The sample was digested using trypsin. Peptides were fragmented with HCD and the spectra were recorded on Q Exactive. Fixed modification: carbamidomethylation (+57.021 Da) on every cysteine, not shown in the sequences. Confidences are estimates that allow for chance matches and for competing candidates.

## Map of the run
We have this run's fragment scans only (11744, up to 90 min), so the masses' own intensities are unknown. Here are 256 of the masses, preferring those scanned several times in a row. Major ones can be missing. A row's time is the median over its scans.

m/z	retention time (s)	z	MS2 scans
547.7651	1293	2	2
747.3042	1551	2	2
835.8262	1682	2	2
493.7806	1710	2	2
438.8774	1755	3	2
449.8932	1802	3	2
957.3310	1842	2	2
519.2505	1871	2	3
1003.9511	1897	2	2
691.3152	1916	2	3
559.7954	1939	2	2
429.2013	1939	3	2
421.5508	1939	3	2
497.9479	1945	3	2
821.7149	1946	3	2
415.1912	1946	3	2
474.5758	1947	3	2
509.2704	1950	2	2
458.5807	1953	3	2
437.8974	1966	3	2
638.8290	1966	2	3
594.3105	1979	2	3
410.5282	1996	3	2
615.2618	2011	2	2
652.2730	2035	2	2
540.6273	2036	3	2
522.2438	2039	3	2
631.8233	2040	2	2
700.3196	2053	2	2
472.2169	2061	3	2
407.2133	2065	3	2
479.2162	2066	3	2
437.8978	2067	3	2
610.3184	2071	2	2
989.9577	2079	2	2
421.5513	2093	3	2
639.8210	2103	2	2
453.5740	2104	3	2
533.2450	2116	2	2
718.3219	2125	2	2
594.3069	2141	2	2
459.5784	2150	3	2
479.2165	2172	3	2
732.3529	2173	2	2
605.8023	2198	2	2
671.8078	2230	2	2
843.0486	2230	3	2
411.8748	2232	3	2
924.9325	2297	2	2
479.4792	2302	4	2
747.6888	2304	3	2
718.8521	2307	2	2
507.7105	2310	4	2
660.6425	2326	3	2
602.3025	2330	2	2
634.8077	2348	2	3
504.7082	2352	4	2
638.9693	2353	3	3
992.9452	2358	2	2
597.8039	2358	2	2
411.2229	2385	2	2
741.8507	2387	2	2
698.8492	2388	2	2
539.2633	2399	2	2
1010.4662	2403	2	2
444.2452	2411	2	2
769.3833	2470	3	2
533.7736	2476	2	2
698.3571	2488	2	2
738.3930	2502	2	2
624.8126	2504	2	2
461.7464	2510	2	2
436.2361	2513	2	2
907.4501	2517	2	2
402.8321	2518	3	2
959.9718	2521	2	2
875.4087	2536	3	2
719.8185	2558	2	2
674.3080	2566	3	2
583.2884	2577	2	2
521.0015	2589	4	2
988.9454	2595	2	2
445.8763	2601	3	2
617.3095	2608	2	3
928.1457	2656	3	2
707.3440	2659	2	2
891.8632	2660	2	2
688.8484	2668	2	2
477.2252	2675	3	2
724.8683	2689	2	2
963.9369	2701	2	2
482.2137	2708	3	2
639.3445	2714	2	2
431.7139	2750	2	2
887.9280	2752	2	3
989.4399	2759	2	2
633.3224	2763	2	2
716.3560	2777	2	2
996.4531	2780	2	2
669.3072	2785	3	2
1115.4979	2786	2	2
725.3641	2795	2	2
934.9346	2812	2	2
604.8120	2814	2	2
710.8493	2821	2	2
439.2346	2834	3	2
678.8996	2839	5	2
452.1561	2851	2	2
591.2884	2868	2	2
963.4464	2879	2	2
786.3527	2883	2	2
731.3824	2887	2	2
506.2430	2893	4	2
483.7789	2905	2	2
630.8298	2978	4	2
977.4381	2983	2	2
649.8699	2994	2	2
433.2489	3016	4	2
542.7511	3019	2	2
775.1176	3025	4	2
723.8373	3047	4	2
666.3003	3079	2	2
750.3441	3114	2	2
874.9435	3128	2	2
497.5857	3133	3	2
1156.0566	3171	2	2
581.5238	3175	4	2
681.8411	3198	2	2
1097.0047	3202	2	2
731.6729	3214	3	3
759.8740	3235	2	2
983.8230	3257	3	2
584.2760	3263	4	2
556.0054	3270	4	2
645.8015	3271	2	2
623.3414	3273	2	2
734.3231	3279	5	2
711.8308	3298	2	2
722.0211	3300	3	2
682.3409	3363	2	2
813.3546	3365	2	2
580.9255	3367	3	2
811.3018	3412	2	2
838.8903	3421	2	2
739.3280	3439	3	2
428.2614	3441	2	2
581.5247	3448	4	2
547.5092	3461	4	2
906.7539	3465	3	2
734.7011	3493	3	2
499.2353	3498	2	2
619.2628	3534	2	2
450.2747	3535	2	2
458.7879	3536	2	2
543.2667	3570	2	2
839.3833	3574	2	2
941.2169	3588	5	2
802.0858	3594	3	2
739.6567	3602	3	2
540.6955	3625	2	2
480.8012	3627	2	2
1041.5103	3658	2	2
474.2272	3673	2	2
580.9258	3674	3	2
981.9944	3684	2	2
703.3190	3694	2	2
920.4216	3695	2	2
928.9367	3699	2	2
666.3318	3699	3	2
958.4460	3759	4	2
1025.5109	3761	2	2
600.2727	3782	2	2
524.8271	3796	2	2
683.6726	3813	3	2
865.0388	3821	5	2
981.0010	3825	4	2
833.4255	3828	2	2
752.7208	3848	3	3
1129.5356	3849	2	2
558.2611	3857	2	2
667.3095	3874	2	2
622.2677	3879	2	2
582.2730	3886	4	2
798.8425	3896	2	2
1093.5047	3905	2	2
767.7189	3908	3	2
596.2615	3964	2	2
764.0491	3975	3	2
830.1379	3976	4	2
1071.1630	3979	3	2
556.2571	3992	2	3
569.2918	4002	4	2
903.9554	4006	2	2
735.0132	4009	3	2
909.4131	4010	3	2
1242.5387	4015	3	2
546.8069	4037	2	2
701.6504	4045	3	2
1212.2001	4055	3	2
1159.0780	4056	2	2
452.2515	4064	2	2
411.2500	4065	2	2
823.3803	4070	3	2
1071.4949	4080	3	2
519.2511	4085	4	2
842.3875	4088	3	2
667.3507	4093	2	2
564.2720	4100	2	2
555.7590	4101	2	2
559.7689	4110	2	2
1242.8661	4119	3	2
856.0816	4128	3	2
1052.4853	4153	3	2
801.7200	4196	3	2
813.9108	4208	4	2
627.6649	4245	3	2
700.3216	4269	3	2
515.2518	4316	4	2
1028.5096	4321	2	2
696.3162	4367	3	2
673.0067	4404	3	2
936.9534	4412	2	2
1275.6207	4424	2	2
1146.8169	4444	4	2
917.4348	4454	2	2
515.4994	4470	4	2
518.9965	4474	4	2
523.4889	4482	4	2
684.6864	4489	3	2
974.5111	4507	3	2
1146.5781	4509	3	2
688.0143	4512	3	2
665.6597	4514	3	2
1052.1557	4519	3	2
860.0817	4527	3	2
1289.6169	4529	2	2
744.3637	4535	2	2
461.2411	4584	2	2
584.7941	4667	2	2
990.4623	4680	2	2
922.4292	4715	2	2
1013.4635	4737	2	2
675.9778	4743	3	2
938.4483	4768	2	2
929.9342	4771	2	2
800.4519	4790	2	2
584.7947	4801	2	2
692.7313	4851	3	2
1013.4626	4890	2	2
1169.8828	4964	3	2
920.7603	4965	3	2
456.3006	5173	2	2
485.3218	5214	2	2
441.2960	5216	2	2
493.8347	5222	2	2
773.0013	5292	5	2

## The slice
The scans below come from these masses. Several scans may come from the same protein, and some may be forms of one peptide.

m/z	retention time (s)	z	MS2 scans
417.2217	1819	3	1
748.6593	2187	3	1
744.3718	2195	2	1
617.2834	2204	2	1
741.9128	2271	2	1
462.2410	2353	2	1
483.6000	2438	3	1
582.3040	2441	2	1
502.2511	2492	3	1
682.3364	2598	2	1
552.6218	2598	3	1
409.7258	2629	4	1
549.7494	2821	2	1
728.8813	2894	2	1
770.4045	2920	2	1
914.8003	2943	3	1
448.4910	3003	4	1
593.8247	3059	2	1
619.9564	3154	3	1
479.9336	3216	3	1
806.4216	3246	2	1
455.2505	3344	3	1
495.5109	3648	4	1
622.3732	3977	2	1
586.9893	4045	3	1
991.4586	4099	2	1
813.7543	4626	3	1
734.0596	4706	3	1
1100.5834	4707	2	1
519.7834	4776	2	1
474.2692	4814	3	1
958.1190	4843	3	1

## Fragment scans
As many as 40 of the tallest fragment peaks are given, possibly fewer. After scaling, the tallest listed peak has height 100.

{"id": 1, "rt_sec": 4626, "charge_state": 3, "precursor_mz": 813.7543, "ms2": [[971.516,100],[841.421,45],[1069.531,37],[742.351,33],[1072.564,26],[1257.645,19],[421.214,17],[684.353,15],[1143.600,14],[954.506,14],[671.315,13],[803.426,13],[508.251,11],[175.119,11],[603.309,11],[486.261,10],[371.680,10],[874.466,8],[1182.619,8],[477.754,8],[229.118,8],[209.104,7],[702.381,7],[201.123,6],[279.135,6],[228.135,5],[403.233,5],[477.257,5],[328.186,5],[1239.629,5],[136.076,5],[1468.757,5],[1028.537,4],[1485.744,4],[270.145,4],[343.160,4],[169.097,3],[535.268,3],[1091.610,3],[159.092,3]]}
Peak identities:
m/z 175.119: y1
m/z 403.233: y3
m/z 603.309: y5
m/z 702.381: y6
m/z 803.426: y7
m/z 874.466: y8
m/z 971.516: y9
m/z 486.261: y9 2+
m/z 1072.564: y10
m/z 1143.600: y11
m/z 1257.645: y12
m/z 1485.744: y14
m/z 209.104: b2
m/z 508.251: b5
m/z 671.315: b6
m/z 742.351: b7
m/z 371.680: b7 2+
m/z 841.421: b8
m/z 421.214: b8 2+
m/z 954.506: b9
m/z 477.754: b9 2+
m/z 1069.531: b10
m/z 535.268: b10 2+
m/z 1182.619: b11
m/z 684.353: b13 2+
m/z 477.257: y9-H2O 2+
m/z 1239.629: y12-H2O
m/z 169.097: internal PA
m/z 201.123: internal TV
m/z 228.135: internal IN
m/z 229.118: internal ID
m/z 270.145: internal ATP
m/z 328.186: internal VID
m/z 343.160: internal DIN
m/z 136.076: imm Y
Putative peptide: HAEGIYAVIDINATPATVAELDR, probability 99%

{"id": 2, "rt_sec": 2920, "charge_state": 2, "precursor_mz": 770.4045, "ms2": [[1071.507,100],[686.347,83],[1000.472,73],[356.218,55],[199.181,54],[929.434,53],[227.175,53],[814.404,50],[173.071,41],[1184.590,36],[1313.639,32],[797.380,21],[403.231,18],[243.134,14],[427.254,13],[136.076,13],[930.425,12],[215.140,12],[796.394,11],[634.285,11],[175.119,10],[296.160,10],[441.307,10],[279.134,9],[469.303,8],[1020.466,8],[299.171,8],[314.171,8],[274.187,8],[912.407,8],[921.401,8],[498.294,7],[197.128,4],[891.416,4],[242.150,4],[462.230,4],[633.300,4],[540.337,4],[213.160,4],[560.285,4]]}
Peak identities:
m/z 175.119: y1
m/z 274.187: y2
m/z 403.231: y3
m/z 686.347: y6
m/z 814.404: y7
m/z 929.434: y8
m/z 1000.472: y9
m/z 1071.507: y10
m/z 1184.590: y11
m/z 1313.639: y12
m/z 227.175: b2
m/z 356.218: b3
m/z 469.303: b4
m/z 540.337: b5
m/z 796.394: y7-H2O
m/z 797.380: y7-NH3
m/z 912.407: y8-NH3
m/z 199.181: a2
m/z 441.307: a4
m/z 215.140: internal IE-CO
m/z 243.134: internal IE
m/z 296.160: internal EIA-H2O
m/z 314.171: internal EIA
m/z 427.254: internal IEIA
Putative peptide: LIEIAADQPADEVR, probability 99%

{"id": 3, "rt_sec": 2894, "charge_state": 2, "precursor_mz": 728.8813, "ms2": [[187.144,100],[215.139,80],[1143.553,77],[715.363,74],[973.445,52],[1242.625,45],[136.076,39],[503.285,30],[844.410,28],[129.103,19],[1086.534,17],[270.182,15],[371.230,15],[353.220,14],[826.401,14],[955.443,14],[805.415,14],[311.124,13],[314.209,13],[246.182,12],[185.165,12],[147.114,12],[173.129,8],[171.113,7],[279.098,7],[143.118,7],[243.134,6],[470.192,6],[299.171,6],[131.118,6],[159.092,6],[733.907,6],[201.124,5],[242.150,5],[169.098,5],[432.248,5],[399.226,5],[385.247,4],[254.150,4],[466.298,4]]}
Peak identities:
m/z 147.114: y1
m/z 246.182: y2
m/z 432.248: y4
m/z 503.285: y5
m/z 715.363: y7
m/z 844.410: y8
m/z 973.445: y9
m/z 1086.534: y10
m/z 1143.553: y11
m/z 1242.625: y12
m/z 215.139: b2
m/z 314.209: b3
m/z 371.230: b4
m/z 129.103: y1-H2O
m/z 826.401: y8-H2O
m/z 955.443: y9-H2O
m/z 353.220: b4-H2O
m/z 466.298: b5-H2O
m/z 187.144: a2
m/z 143.118: internal GL-CO
m/z 171.113: internal GL
m/z 243.134: internal LE
m/z 270.182: internal IVG
m/z 399.226: internal VGLE
m/z 470.192: internal PDAGE
Putative peptide: TIVGLEEPDAGEVK, probability 99%

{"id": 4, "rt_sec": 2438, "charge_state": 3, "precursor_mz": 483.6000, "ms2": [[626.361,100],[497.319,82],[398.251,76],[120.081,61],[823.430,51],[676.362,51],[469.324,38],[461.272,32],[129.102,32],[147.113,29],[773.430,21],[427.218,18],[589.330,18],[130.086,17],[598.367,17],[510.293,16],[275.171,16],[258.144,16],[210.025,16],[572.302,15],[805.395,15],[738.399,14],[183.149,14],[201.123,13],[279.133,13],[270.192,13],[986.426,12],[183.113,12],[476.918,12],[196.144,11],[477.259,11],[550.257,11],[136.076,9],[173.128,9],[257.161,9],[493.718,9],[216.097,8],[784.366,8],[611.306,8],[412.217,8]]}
Peak identities:
m/z 147.113: y1
m/z 275.171: y2
m/z 461.272: y4
m/z 589.330: y5
m/z 676.362: y6
m/z 823.430: y7
m/z 412.217: y7 2+
m/z 270.192: b2
m/z 398.251: b3
m/z 497.319: b4
m/z 626.361: b5
m/z 773.430: b6
m/z 129.102: y1-H2O
m/z 130.086: y1-NH3
m/z 257.161: y2-H2O
m/z 258.144: y2-NH3
m/z 572.302: y5-NH3
m/z 469.324: a4
m/z 598.367: a5
m/z 216.097: internal SQ
m/z 120.081: imm F
Putative peptide: RLQVEFSQSVQK, probability 99%

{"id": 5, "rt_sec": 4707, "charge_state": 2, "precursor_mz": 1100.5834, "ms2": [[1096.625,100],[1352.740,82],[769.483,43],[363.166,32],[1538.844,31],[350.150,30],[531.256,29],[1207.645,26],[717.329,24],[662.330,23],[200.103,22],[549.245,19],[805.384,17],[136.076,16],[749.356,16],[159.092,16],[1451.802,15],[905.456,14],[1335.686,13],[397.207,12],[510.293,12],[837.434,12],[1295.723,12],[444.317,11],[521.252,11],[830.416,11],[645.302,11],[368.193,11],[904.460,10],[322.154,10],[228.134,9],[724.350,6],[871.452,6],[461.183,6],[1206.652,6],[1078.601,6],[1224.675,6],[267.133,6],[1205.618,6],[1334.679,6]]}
Peak identities:
m/z 444.317: y4
m/z 769.483: y7
m/z 1096.625: y10
m/z 1224.675: y11
m/z 1295.723: y12
m/z 1352.740: y13
m/z 1451.802: y14
m/z 1538.844: y15
m/z 200.103: b2
m/z 363.166: b3
m/z 549.245: b4
m/z 662.330: b5
m/z 749.356: b6
m/z 905.456: b8
m/z 1207.645: y11-NH3
m/z 645.302: b5-NH3
m/z 830.416: b7-H2O
m/z 521.252: a4
m/z 228.134: internal VGA
m/z 322.154: internal YW-CO
m/z 350.150: internal YW
m/z 397.207: internal PVEA
m/z 510.293: internal PVEAL
m/z 136.076: imm Y
m/z 159.092: imm W
Putative peptide: AQYWLSVGAQPTEPVEALLK, probability 99%

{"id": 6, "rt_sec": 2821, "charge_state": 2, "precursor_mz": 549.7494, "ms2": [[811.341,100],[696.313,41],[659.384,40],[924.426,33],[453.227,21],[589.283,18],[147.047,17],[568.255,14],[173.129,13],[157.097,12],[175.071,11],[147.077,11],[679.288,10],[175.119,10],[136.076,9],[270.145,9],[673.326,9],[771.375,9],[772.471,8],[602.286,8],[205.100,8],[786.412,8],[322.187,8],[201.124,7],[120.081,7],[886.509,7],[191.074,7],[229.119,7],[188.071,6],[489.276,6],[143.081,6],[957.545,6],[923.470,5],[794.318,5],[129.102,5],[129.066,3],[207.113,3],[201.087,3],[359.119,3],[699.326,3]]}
Peak identities:
m/z 175.119: y1
m/z 322.187: y2
m/z 453.227: y3
m/z 568.255: y4
m/z 696.313: y5
m/z 811.341: y6
m/z 924.426: y7
m/z 175.071: b2
m/z 679.288: y5-NH3
m/z 794.318: y6-NH3
m/z 270.145: b3-H2O
m/z 147.077: a2
m/z 173.129: internal SI-CO
m/z 201.124: internal SI
m/z 229.119: internal ID
m/z 359.119: internal DQD
m/z 120.081: imm F
Putative peptide: SSIDQDMFR, probability 99%

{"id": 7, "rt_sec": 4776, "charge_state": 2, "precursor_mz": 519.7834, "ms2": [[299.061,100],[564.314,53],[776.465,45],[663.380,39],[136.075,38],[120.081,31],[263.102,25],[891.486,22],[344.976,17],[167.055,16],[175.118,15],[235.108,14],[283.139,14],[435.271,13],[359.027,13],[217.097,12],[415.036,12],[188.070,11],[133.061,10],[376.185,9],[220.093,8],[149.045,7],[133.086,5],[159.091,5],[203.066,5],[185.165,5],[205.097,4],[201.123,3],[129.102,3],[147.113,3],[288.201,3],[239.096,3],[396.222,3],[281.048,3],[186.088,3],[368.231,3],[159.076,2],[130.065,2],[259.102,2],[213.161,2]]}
Peak identities:
m/z 175.118: y1
m/z 288.201: y2
m/z 435.271: y3
m/z 564.314: y4
m/z 663.380: y5
m/z 776.465: y6
m/z 891.486: y7
m/z 263.102: b2
m/z 376.185: b3
m/z 235.108: a2
m/z 185.165: internal LV-CO
m/z 213.161: internal LV
m/z 120.081: imm F
Putative peptide: FDLVEFLR, probability 99%

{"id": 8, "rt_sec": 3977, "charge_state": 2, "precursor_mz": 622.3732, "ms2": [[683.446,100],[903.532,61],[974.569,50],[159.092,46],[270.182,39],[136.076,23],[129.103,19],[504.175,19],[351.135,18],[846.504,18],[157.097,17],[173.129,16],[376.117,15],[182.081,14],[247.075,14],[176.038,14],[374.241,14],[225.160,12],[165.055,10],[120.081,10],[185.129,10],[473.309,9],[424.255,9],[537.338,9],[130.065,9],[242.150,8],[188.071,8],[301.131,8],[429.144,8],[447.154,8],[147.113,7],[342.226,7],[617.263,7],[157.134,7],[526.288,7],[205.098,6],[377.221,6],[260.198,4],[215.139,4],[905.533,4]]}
Peak identities:
m/z 147.113: y1
m/z 260.198: y2
m/z 374.241: y3
m/z 473.309: y4
m/z 683.446: y6
m/z 342.226: y6 2+
m/z 846.504: y7
m/z 903.532: y8
m/z 974.569: y9
m/z 157.097: b2
m/z 270.182: b3
m/z 129.103: a2
m/z 157.134: internal LA-CO
m/z 185.129: internal LA
m/z 242.150: internal LAG
m/z 424.255: internal PLVN
m/z 537.338: internal PLVNL
m/z 136.076: imm Y
Putative peptide: GVLAGYPLVNLK, probability 99%

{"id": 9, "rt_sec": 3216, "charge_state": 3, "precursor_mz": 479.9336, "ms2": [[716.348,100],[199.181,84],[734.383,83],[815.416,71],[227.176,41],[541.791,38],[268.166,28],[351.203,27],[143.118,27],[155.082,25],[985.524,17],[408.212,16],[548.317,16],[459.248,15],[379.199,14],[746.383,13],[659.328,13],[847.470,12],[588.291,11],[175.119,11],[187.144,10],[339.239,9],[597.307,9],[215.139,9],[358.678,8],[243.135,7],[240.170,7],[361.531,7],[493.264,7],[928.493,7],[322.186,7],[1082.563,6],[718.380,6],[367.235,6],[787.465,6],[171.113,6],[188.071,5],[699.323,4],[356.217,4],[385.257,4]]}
Peak identities:
m/z 175.119: y1
m/z 322.186: y2
m/z 459.248: y3
m/z 588.291: y4
m/z 659.328: y5
m/z 716.348: y6
m/z 358.678: y6 2+
m/z 815.416: y7
m/z 408.212: y7 2+
m/z 928.493: y8
m/z 985.524: y9
m/z 493.264: y9 2+
m/z 541.791: y10 2+
m/z 361.531: y10 3+
m/z 227.176: b2
m/z 356.217: b3
m/z 699.323: y6-NH3
m/z 597.307: y11-H2O 2+
m/z 199.181: a2
m/z 143.118: internal GI-CO
m/z 155.082: internal PG
m/z 171.113: internal GI
m/z 215.139: internal LE-CO
m/z 243.135: internal LE
m/z 268.166: internal PGI
m/z 367.235: internal PGIV
Putative peptide: ILEPGIVGAEHFR, probability 99%

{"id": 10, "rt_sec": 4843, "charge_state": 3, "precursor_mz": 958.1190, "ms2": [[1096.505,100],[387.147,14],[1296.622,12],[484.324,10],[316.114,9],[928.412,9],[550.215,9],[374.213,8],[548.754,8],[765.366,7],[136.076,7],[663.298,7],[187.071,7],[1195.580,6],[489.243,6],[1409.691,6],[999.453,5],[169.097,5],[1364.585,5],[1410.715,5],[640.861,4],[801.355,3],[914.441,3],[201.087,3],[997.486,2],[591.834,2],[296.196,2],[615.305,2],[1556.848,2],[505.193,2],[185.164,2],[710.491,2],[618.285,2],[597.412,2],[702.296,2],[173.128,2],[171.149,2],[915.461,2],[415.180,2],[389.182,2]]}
Peak identities:
m/z 374.213: y3
m/z 489.243: y4
m/z 618.285: y5
m/z 928.412: y7
m/z 999.453: y8
m/z 1096.505: y9
m/z 548.754: y9 2+
m/z 1195.580: y10
m/z 1296.622: y11
m/z 187.071: b2
m/z 316.114: b3
m/z 387.147: b4
m/z 550.215: b5
m/z 663.298: b6
m/z 1364.585: b13
m/z 169.097: internal PA
m/z 201.087: internal AE
m/z 415.180: internal LGED
m/z 136.076: imm Y
Putative peptide: DAEAYLGEDITDAVITVPAYFEDAQR, probability 99%

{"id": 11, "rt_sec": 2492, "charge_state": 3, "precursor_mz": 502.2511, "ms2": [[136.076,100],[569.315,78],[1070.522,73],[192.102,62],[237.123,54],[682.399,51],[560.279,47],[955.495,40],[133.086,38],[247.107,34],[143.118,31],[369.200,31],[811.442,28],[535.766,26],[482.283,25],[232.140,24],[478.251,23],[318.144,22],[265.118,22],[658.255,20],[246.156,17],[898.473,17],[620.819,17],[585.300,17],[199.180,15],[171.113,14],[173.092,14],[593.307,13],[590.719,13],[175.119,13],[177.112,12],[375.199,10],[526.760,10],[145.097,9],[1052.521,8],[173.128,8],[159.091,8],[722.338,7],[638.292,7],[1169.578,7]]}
Peak identities:
m/z 175.119: y1
m/z 232.140: y2
m/z 369.200: y3
m/z 482.283: y4
m/z 569.315: y5
m/z 682.399: y6
m/z 811.442: y7
m/z 898.473: y8
m/z 955.495: y9
m/z 478.251: y9 2+
m/z 1070.522: y10
m/z 535.766: y10 2+
m/z 585.300: y11 2+
m/z 620.819: y12 2+
m/z 265.118: b2
m/z 1052.521: y10-H2O
m/z 526.760: y10-H2O 2+
m/z 247.107: b2-H2O
m/z 318.144: b3-H2O
m/z 237.123: a2
m/z 143.118: internal AV-CO
m/z 145.097: internal TA-CO
m/z 171.113: internal AV
m/z 173.092: internal TA
m/z 136.076: imm Y
Putative peptide: YTAVDGSELSLHGR, probability 99%

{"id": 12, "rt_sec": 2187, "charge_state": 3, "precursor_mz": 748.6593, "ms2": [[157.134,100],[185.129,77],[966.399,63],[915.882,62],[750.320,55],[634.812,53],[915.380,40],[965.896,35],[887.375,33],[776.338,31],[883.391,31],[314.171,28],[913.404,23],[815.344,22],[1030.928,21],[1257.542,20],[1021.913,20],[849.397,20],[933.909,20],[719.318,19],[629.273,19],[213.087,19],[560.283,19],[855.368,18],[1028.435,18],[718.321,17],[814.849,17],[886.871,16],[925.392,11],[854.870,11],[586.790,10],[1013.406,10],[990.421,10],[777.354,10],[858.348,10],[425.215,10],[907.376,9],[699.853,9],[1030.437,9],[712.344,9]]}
Peak identities:
m/z 425.215: y3
m/z 719.318: y5
m/z 776.338: y6
m/z 913.404: y7
m/z 1028.435: y8
m/z 1257.542: y10
m/z 629.273: y10 2+
m/z 750.320: y13 2+
m/z 814.849: y14 2+
m/z 858.348: y15 2+
m/z 886.871: y16 2+
m/z 915.380: y17 2+
m/z 965.896: y18 2+
m/z 1030.437: y19 2+
m/z 185.129: b2
m/z 314.171: b3
m/z 712.344: y6-CH4SO
m/z 849.397: y7-CH4SO
m/z 718.321: y13-CH4SO 2+
m/z 854.870: y16-CH4SO 2+
m/z 933.909: y18-CH4SO 2+
m/z 1021.913: y19-NH3 2+
m/z 157.134: a2
m/z 815.344: y14 2+ isotope
m/z 855.368: y16-CH4SO 2+ isotope
m/z 887.375: y16 2+ isotope
m/z 915.882: y17 2+ isotope
m/z 966.399: y18 2+ isotope
Putative peptide: ALETGGSEGNATQDHGFM[+15.9949]YSR, probability 99%

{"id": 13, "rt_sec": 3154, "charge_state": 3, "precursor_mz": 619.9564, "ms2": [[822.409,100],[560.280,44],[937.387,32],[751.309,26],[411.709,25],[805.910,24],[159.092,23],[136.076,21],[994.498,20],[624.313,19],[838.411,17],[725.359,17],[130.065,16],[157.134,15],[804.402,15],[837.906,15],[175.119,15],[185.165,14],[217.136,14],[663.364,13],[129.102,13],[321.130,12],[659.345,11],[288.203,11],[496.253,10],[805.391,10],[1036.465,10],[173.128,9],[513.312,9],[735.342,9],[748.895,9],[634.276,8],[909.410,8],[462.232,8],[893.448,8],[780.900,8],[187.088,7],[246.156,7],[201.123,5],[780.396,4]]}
Peak identities:
m/z 175.119: y1
m/z 496.253: y4
m/z 624.313: y5
m/z 725.359: y6
m/z 822.409: y7
m/z 411.709: y7 2+
m/z 751.309: b6
m/z 937.387: b7
m/z 1036.465: b8
m/z 804.402: y7-H2O
m/z 805.391: y7-NH3
m/z 136.076: imm Y
m/z 159.092: imm W
Putative peptide: KFDCEAWVPTQGTYR, probability 99%

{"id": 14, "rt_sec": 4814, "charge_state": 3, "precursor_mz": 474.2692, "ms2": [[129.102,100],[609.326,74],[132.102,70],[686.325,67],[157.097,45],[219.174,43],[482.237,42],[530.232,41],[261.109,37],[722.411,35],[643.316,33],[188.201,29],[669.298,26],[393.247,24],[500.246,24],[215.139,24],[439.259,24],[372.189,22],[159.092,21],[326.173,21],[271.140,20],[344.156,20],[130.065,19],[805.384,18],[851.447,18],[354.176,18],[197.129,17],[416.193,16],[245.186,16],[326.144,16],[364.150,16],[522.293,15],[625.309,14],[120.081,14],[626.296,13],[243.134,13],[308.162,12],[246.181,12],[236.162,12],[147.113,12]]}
Peak identities:
m/z 147.113: y1
m/z 246.181: y2
m/z 393.247: y3
m/z 197.129: y3 2+
m/z 522.293: y4
m/z 609.326: y5
m/z 722.411: y6
m/z 851.447: y7
m/z 243.134: b2
m/z 129.102: y1-H2O
m/z 326.173: b3-H2O
m/z 439.259: b4-H2O
m/z 215.139: a2
m/z 364.150: internal SEF
m/z 120.081: imm F
Putative peptide: ELTLLELSEFVK, probability 99%

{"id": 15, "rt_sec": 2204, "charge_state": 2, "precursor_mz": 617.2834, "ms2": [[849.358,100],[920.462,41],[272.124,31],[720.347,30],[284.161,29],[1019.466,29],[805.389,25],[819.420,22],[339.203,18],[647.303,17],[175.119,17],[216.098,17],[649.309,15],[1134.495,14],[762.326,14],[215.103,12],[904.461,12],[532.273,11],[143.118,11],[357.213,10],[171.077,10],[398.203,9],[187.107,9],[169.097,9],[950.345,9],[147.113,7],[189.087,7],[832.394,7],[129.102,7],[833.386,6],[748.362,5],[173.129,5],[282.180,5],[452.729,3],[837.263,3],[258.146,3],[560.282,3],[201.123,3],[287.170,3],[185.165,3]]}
Peak identities:
m/z 175.119: y1
m/z 532.273: y4
m/z 647.303: y5
m/z 762.326: y6
m/z 849.358: y7
m/z 1019.466: y9
m/z 1134.495: y10
m/z 215.103: b2
m/z 272.124: b3
m/z 187.107: a2
m/z 173.129: internal IS-CO
m/z 201.123: internal IS
m/z 258.146: internal GIS
Putative peptide: VDGISDDEIDR, probability 99%

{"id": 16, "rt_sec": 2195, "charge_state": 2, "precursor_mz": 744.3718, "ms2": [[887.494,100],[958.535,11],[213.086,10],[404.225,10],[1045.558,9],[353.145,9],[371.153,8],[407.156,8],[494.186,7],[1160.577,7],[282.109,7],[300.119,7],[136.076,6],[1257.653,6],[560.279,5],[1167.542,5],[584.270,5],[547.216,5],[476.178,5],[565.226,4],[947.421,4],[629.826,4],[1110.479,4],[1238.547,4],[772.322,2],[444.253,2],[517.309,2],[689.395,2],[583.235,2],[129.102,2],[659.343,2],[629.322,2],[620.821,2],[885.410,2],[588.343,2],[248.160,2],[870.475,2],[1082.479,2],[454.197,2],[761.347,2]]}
Peak identities:
m/z 404.225: y4
m/z 517.309: y5
m/z 588.343: y6
m/z 689.395: y7
m/z 887.494: y9
m/z 444.253: y9 2+
m/z 958.535: y10
m/z 1045.558: y11
m/z 1160.577: y12
m/z 1257.653: y13
m/z 629.322: y13 2+
m/z 870.475: y9-NH3
m/z 620.821: y13-NH3 2+
m/z 213.086: b2-H2O
m/z 583.235: b6-H2O
m/z 282.109: internal PDS-H2O
m/z 300.119: internal PDS
m/z 371.153: internal PDSA
Putative peptide: [+42.0106]-STPDSAPTTAIGTAR, probability 99%

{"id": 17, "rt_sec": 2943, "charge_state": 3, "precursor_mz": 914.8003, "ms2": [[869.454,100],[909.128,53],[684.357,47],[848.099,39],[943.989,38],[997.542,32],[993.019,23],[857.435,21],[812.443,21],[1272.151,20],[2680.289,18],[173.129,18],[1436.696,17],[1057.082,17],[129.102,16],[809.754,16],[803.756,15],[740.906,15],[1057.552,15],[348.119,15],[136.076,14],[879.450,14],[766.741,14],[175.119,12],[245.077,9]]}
Peak identities:
m/z 175.119: y1
m/z 812.443: y7
m/z 869.454: y8
m/z 997.542: y9
m/z 684.357: y13 2+
m/z 740.906: y14 2+
m/z 993.019: y18 2+
m/z 1057.082: y19 2+
m/z 809.754: y22 3+
m/z 848.099: y23 3+
m/z 857.435: b8
m/z 173.129: a2
m/z 909.128: parent-NH3 3+
m/z 245.077: internal DE
Putative peptide: SLDEGQKVEFEIGQGQKGPQAQNVR, probability 90%

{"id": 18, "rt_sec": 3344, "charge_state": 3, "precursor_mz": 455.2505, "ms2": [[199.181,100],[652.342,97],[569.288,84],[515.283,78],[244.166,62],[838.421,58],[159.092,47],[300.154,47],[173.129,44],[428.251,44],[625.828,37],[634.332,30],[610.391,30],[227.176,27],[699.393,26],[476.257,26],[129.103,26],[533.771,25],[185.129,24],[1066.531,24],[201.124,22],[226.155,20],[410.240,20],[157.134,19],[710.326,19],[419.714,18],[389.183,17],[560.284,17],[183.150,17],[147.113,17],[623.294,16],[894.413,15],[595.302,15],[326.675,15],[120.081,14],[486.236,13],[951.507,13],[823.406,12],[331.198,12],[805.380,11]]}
Peak identities:
m/z 147.113: y1
m/z 244.166: y2
m/z 331.198: y3
m/z 428.251: y4
m/z 515.283: y5
m/z 652.342: y6
m/z 326.675: y6 2+
m/z 838.421: y7
m/z 419.714: y7 2+
m/z 951.507: y8
m/z 476.257: y8 2+
m/z 1066.531: y9
m/z 533.771: y9 2+
m/z 569.288: y10 2+
m/z 625.828: y11 2+
m/z 227.176: b2
m/z 129.103: y1-H2O
m/z 226.155: y2-H2O
m/z 410.240: y4-H2O
m/z 634.332: y6-H2O
m/z 560.284: y10-H2O 2+
m/z 199.181: a2
m/z 157.134: internal LA-CO
m/z 185.129: internal LA
m/z 300.154: internal LAD
m/z 486.236: internal ADLW
m/z 159.092: imm W
Putative peptide: ILADLWHSPSPK, probability 99%

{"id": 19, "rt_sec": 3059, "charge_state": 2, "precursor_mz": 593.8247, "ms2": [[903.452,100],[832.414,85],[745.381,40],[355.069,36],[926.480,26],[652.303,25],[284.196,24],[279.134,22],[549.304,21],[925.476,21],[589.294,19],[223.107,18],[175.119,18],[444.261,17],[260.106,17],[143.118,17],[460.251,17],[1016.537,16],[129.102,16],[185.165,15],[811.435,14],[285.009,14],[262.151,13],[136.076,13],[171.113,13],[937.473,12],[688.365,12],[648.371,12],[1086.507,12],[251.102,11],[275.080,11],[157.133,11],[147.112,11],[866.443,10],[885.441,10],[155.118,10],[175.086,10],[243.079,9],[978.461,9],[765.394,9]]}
Peak identities:
m/z 175.119: y1
m/z 460.251: y4
m/z 589.294: y5
m/z 688.365: y6
m/z 745.381: y7
m/z 832.414: y8
m/z 903.452: y9
m/z 1016.537: y10
m/z 171.113: b2
m/z 284.196: b3
m/z 885.441: y9-H2O
m/z 143.118: a2
Putative peptide: GLIASGVELGDR, probability 99%

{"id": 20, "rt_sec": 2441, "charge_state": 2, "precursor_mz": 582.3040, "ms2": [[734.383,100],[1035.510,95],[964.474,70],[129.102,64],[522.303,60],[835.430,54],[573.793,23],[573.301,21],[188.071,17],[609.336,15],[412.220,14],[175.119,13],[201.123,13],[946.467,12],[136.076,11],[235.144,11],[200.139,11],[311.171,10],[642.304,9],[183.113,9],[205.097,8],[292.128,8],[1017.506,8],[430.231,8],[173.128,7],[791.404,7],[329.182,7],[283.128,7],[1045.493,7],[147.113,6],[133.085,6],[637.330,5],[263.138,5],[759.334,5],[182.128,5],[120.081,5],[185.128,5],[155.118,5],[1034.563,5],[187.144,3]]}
Peak identities:
m/z 175.119: y1
m/z 522.303: y4
m/z 637.330: y5
m/z 734.383: y6
m/z 835.430: y7
m/z 964.474: y8
m/z 1035.510: y9
m/z 200.139: b2
m/z 329.182: b3
m/z 430.231: b4
m/z 642.304: b6
m/z 946.467: y8-H2O
m/z 1017.506: y9-H2O
m/z 182.128: b2-H2O
m/z 183.113: b2-NH3
m/z 311.171: b3-H2O
m/z 412.220: b4-H2O
m/z 573.301: parent-H2O 2+
m/z 573.793: parent-NH3 2+
m/z 173.128: internal SI-CO
m/z 201.123: internal SI
m/z 120.081: imm F
Putative peptide: KAETPDFSIR, probability 99%

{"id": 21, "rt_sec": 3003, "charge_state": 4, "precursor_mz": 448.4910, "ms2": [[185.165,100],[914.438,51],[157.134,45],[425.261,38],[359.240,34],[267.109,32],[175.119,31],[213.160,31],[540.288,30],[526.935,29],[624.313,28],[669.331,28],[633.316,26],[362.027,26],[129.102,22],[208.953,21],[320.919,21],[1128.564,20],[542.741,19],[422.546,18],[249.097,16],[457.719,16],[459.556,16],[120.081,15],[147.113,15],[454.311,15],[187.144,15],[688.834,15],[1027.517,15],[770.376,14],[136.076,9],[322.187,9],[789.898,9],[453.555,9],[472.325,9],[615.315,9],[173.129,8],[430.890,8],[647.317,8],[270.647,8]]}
Peak identities:
m/z 175.119: y1
m/z 425.261: y3
m/z 540.288: y4
m/z 270.647: y4 2+
m/z 669.331: y5
m/z 770.376: y6
m/z 914.438: y8
m/z 457.719: y8 2+
m/z 1027.517: y9
m/z 1128.564: y10
m/z 633.316: y11 2+
m/z 422.546: y11 3+
m/z 789.898: y14 2+
m/z 526.935: y14 3+
m/z 213.160: b2
m/z 624.313: y11-H2O 2+
m/z 688.834: y12-H2O 2+
m/z 185.165: a2
m/z 249.097: internal EH-H2O
m/z 267.109: internal EH
Putative peptide: LVAIEHTLGSTEDHLR, probability 99%

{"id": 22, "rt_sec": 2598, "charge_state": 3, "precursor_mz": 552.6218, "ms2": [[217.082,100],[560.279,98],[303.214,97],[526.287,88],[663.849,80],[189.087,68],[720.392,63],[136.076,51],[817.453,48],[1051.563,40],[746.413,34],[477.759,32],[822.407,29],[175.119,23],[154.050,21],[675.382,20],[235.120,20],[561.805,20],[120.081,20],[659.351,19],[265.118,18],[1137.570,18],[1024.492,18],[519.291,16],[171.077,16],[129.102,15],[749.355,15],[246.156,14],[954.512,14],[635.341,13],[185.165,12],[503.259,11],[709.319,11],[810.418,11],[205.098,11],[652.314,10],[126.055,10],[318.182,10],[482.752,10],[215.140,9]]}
Peak identities:
m/z 175.119: y1
m/z 303.214: y2
m/z 675.382: y6
m/z 746.413: y7
m/z 817.453: y8
m/z 954.512: y9
m/z 477.759: y9 2+
m/z 1051.563: y10
m/z 526.287: y10 2+
m/z 561.805: y11 2+
m/z 635.341: y12 2+
m/z 663.849: y13 2+
m/z 720.392: y14 2+
m/z 217.082: b2
m/z 189.087: a2
m/z 205.098: internal GF
m/z 235.120: internal PH
m/z 318.182: internal LGF
m/z 120.081: imm F
Putative peptide: SELGFAPHAAGLSDKR, probability 99%

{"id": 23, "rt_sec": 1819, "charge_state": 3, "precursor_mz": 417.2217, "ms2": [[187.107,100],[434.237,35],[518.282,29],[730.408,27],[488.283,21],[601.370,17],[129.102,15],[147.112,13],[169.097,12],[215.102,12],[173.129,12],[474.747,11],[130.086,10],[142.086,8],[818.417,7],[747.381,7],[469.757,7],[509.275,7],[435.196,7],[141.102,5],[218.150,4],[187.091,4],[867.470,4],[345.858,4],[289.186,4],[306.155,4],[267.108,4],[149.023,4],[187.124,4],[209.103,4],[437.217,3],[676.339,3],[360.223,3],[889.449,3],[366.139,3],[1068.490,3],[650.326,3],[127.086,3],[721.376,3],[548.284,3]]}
Peak identities:
m/z 147.112: y1
m/z 218.150: y2
m/z 289.186: y3
m/z 360.223: y4
m/z 488.283: y6
m/z 601.370: y7
m/z 730.408: y8
m/z 867.470: y9
m/z 434.237: y9 2+
m/z 469.757: y10 2+
m/z 518.282: y11 2+
m/z 345.858: y11 3+
m/z 215.102: b2
m/z 129.102: y1-H2O
m/z 130.086: y1-NH3
m/z 509.275: y11-H2O 2+
m/z 187.107: a2
m/z 141.102: internal PA-CO
m/z 169.097: internal PA
m/z 209.103: internal AH
m/z 267.108: internal HE
m/z 306.155: internal PAH
m/z 435.196: internal PAHE
m/z 437.217: internal HELG
m/z 548.284: internal PAHEL
Putative peptide: DVPAHELGAAAAK, probability 99%

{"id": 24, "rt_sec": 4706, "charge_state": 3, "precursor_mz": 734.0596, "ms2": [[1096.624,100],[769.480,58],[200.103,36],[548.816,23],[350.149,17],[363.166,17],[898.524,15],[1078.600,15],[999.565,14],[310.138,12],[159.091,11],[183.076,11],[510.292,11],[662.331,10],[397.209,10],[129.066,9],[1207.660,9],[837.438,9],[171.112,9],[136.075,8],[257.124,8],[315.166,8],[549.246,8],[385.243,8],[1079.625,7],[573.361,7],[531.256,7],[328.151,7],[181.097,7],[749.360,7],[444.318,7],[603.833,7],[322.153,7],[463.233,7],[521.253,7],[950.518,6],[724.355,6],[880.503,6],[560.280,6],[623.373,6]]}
The same neutral mass as scan 5, at another charge and at about the same time. Recurring here: that scan's b2, b3, b4, b5, b6, y4, y7 and y10.
Peak identities:
m/z 444.318: y4
m/z 573.361: y5
m/z 769.480: y7
m/z 385.243: y7 2+
m/z 898.524: y8
m/z 999.565: y9
m/z 1096.624: y10
m/z 548.816: y10 2+
m/z 200.103: b2
m/z 363.166: b3
m/z 549.246: b4
m/z 662.331: b5
m/z 749.360: b6
m/z 1207.660: y11-NH3
m/z 183.076: b2-NH3
m/z 521.253: a4
m/z 129.066: internal GA
m/z 257.124: internal GAQ
m/z 310.138: internal PTE-H2O
m/z 315.166: internal SVGA
m/z 322.153: internal YW-CO
m/z 328.151: internal PTE
m/z 350.149: internal YW
m/z 397.209: internal PVEA
m/z 463.233: internal YWL
m/z 510.292: internal PVEAL
m/z 623.373: internal PVEALL
m/z 136.075: imm Y
m/z 159.091: imm W
Putative peptide: AQYWLSVGAQPTEPVEALLK, probability 99%

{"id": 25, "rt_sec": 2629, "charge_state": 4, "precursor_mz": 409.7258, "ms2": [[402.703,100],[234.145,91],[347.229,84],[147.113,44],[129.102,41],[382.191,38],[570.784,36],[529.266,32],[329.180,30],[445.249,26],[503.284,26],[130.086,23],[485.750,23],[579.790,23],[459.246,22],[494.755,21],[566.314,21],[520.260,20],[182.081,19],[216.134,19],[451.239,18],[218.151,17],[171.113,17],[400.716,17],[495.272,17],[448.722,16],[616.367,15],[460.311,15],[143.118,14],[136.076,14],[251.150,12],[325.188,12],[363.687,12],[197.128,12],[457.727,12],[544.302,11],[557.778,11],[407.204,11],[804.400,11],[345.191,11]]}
Peak identities:
m/z 147.113: y1
m/z 234.145: y2
m/z 347.229: y3
m/z 460.311: y4
m/z 382.191: b3
m/z 495.272: b4
m/z 566.314: b5
m/z 400.716: b7 2+
m/z 451.239: b8 2+
m/z 494.755: b9 2+
m/z 129.102: y1-H2O
m/z 130.086: y1-NH3
m/z 216.134: y2-H2O
m/z 485.750: b9-H2O 2+
m/z 529.266: b10-H2O 2+
m/z 579.790: b11-H2O 2+
m/z 251.150: internal LH
m/z 407.204: internal APHT
Putative peptide: MLHLAPHTSSTIISK, probability 99%

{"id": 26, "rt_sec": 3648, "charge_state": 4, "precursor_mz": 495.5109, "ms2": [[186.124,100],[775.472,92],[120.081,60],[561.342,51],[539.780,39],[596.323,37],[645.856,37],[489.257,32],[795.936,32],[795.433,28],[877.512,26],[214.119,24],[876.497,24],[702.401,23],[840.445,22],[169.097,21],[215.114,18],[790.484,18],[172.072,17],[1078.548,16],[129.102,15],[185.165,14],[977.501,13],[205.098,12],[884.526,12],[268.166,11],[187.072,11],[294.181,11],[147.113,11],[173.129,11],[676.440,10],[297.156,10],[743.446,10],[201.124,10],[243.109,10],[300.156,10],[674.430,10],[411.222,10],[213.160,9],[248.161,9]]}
Peak identities:
m/z 147.113: y1
m/z 248.161: y2
m/z 411.222: y3
m/z 840.445: y7
m/z 977.501: y8
m/z 489.257: y8 2+
m/z 1078.548: y9
m/z 539.780: y9 2+
m/z 596.323: y10 2+
m/z 645.856: y11 2+
m/z 702.401: y12 2+
m/z 795.433: y14 2+
m/z 172.072: b3
m/z 243.109: b4
m/z 129.102: y1-H2O
m/z 215.114: a4
m/z 300.156: internal GEL
m/z 120.081: imm F
m/z 795.936: y14 2+ isotope
Putative peptide: GGGAFGELVITHDVSKYTK, probability 99%

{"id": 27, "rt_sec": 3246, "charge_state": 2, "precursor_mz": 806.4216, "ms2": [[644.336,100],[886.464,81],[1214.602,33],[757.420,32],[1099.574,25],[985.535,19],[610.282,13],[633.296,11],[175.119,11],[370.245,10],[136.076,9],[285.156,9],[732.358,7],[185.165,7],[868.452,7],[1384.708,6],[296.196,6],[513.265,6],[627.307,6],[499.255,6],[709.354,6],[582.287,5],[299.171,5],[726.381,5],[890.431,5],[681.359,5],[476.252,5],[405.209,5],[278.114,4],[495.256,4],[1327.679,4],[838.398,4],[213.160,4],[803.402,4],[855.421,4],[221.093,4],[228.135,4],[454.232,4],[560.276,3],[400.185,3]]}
Peak identities:
m/z 175.119: y1
m/z 405.209: y3
m/z 476.252: y4
m/z 644.336: y6
m/z 757.420: y7
m/z 886.464: y8
m/z 985.535: y9
m/z 1099.574: y10
m/z 1214.602: y11
m/z 1327.679: y12
m/z 1384.708: y13
m/z 228.135: b3
m/z 285.156: b4
m/z 513.265: b6
m/z 627.307: b7
m/z 726.381: b8
m/z 855.421: b9
m/z 868.452: y8-H2O
m/z 495.256: b6-H2O
m/z 610.282: b7-NH3
m/z 709.354: b8-NH3
m/z 838.398: b9-NH3
m/z 400.185: internal GLDN
Putative peptide: AGVGLDNVEIPAATER, probability 99%

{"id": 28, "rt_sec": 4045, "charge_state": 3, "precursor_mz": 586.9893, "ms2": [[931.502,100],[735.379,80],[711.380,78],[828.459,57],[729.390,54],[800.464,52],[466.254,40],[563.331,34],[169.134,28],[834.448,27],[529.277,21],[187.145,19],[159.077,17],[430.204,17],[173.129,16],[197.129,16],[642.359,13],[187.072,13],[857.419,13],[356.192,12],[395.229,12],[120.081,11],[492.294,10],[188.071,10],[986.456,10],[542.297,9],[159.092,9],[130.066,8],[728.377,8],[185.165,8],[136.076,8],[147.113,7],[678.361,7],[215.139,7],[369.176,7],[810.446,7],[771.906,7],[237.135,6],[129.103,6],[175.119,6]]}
Peak identities:
m/z 175.119: y1
m/z 492.294: y4
m/z 563.331: y5
m/z 678.361: y6
m/z 735.379: y7
m/z 834.448: y8
m/z 931.502: y9
m/z 466.254: y9 2+
m/z 430.204: b4
m/z 529.277: b5
m/z 642.359: b6
m/z 729.390: b7
m/z 828.459: b8
m/z 711.380: b7-H2O
m/z 356.192: b7-H2O 2+
m/z 810.446: b8-H2O
m/z 800.464: a8
m/z 159.077: internal TG
m/z 169.134: internal VP-CO
m/z 197.129: internal VP
m/z 369.176: internal PVGD
m/z 120.081: imm F
Putative peptide: RTGDVLSVPVGDAFLGR, probability 99%
Probably co-isolated: DAEEWFFTK, charge 2, m/z 586.77; its peaks: y1 147.113, b2 187.072, y3 395.229, y4 542.297, y5 728.377, y6 857.419

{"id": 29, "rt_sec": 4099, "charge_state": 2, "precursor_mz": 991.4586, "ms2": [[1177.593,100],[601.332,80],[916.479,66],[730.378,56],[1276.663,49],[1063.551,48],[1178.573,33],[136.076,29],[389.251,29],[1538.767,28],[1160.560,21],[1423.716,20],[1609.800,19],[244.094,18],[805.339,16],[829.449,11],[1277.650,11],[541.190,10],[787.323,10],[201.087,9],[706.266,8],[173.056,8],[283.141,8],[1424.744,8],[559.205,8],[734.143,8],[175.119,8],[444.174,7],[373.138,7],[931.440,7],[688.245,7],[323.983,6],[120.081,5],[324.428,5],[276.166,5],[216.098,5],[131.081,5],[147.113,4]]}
Peak identities:
m/z 175.119: y1
m/z 276.166: y2
m/z 389.251: y3
m/z 601.332: y5
m/z 730.378: y6
m/z 829.449: y7
m/z 916.479: y8
m/z 1063.551: y9
m/z 1177.593: y10
m/z 1276.663: y11
m/z 1423.716: y12
m/z 1538.767: y13
m/z 1609.800: y14
m/z 173.056: b2
m/z 244.094: b3
m/z 373.138: b4
m/z 444.174: b5
m/z 559.205: b6
m/z 706.266: b7
m/z 805.339: b8
m/z 1160.560: y10-NH3
m/z 541.190: b6-H2O
m/z 787.323: b8-H2O
m/z 216.098: a3
m/z 201.087: internal AE
m/z 120.081: imm F
Putative peptide: DGAEADFVNFSVEPDITR, probability 99%

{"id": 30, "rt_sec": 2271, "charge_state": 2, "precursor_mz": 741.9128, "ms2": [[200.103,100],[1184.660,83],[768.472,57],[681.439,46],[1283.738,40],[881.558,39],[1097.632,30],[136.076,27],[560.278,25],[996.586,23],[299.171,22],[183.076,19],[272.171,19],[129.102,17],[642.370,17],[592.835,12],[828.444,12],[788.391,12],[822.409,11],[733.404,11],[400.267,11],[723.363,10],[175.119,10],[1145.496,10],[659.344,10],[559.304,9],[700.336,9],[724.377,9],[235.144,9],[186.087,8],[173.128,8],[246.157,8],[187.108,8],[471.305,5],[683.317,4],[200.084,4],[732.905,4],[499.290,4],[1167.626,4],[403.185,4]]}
Peak identities:
m/z 175.119: y1
m/z 272.171: y2
m/z 400.267: y3
m/z 471.305: y4
m/z 681.439: y6
m/z 768.472: y7
m/z 881.558: y8
m/z 996.586: y9
m/z 1097.632: y10
m/z 1184.660: y11
m/z 592.835: y11 2+
m/z 1283.738: y12
m/z 642.370: y12 2+
m/z 200.103: b2
m/z 299.171: b3
m/z 1167.626: y11-NH3
m/z 183.076: b2-NH3
m/z 732.905: parent-H2O 2+
m/z 733.404: parent-NH3 2+
m/z 187.108: internal VS
m/z 403.185: internal VSTD
Putative peptide: AQVSTDISPIAKPR, probability 90%

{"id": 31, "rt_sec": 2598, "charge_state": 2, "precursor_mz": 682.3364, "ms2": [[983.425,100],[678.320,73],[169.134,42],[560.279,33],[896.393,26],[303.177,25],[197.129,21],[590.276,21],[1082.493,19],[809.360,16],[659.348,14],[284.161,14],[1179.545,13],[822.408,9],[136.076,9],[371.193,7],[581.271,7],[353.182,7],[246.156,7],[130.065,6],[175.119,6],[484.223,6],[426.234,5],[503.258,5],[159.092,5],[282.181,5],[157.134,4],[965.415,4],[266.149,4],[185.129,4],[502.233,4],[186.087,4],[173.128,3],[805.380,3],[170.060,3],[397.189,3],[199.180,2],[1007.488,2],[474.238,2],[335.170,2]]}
Peak identities:
m/z 175.119: y1
m/z 246.156: y2
m/z 303.177: y3
m/z 581.271: y5
m/z 678.320: y6
m/z 809.360: y7
m/z 896.393: y8
m/z 983.425: y9
m/z 1082.493: y10
m/z 1179.545: y11
m/z 590.276: y11 2+
m/z 185.129: b2
m/z 282.181: b3
m/z 965.415: y9-H2O
m/z 157.134: a2
m/z 169.134: internal PV-CO
m/z 197.129: internal PV
m/z 266.149: internal PVS-H2O
m/z 284.161: internal PVS
m/z 371.193: internal PVSS
m/z 502.233: internal PVSSM
m/z 136.076: imm Y
Putative peptide: LAPVSSMPYDGAR, probability 99%

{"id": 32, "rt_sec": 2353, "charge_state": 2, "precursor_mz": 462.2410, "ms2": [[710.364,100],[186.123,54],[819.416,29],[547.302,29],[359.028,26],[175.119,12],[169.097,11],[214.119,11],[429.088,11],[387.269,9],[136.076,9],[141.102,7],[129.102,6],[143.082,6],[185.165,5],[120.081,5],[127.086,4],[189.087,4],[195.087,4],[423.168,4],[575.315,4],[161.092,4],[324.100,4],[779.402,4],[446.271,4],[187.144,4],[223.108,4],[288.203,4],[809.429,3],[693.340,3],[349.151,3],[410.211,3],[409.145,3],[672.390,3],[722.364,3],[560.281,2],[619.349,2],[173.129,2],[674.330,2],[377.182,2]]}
Peak identities:
m/z 175.119: y1
m/z 288.203: y2
m/z 387.269: y3
m/z 547.302: y4
m/z 710.364: y5
m/z 809.429: y6
m/z 214.119: b2
m/z 377.182: b3
m/z 693.340: y5-NH3
m/z 186.123: a2
m/z 324.100: internal YC
m/z 423.168: internal VYC
m/z 136.076: imm Y
Putative peptide: NVYCVIR, probability 99%

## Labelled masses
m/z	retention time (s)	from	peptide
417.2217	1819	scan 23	DVPAHELGAAAAK
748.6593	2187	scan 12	ALETGGSEGNATQDHGFM[+15.9949]YSR
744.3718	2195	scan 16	[+42.0106]-STPDSAPTTAIGTAR
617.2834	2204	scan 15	VDGISDDEIDR
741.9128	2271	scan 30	AQVSTDISPIAKPR
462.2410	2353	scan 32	NVYCVIR
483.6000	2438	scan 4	RLQVEFSQSVQK
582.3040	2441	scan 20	KAETPDFSIR
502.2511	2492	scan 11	YTAVDGSELSLHGR
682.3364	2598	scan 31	LAPVSSMPYDGAR
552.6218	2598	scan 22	SELGFAPHAAGLSDKR
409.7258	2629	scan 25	MLHLAPHTSSTIISK
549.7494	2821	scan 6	SSIDQDMFR
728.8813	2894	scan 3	TIVGLEEPDAGEVK
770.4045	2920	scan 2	LIEIAADQPADEVR
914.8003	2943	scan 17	SLDEGQKVEFEIGQGQKGPQAQNVR
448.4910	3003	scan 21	LVAIEHTLGSTEDHLR
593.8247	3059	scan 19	GLIASGVELGDR
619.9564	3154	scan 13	KFDCEAWVPTQGTYR
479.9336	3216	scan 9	ILEPGIVGAEHFR
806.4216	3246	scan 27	AGVGLDNVEIPAATER
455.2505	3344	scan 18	ILADLWHSPSPK
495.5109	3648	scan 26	GGGAFGELVITHDVSKYTK
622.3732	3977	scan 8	GVLAGYPLVNLK
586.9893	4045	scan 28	RTGDVLSVPVGDAFLGR
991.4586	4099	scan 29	DGAEADFVNFSVEPDITR
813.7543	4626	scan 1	HAEGIYAVIDINATPATVAELDR
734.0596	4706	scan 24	AQYWLSVGAQPTEPVEALLK
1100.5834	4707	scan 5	AQYWLSVGAQPTEPVEALLK
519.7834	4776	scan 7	FDLVEFLR
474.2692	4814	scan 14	ELTLLELSEFVK
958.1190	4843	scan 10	DAEAYLGEDITDAVITVPAYFEDAQR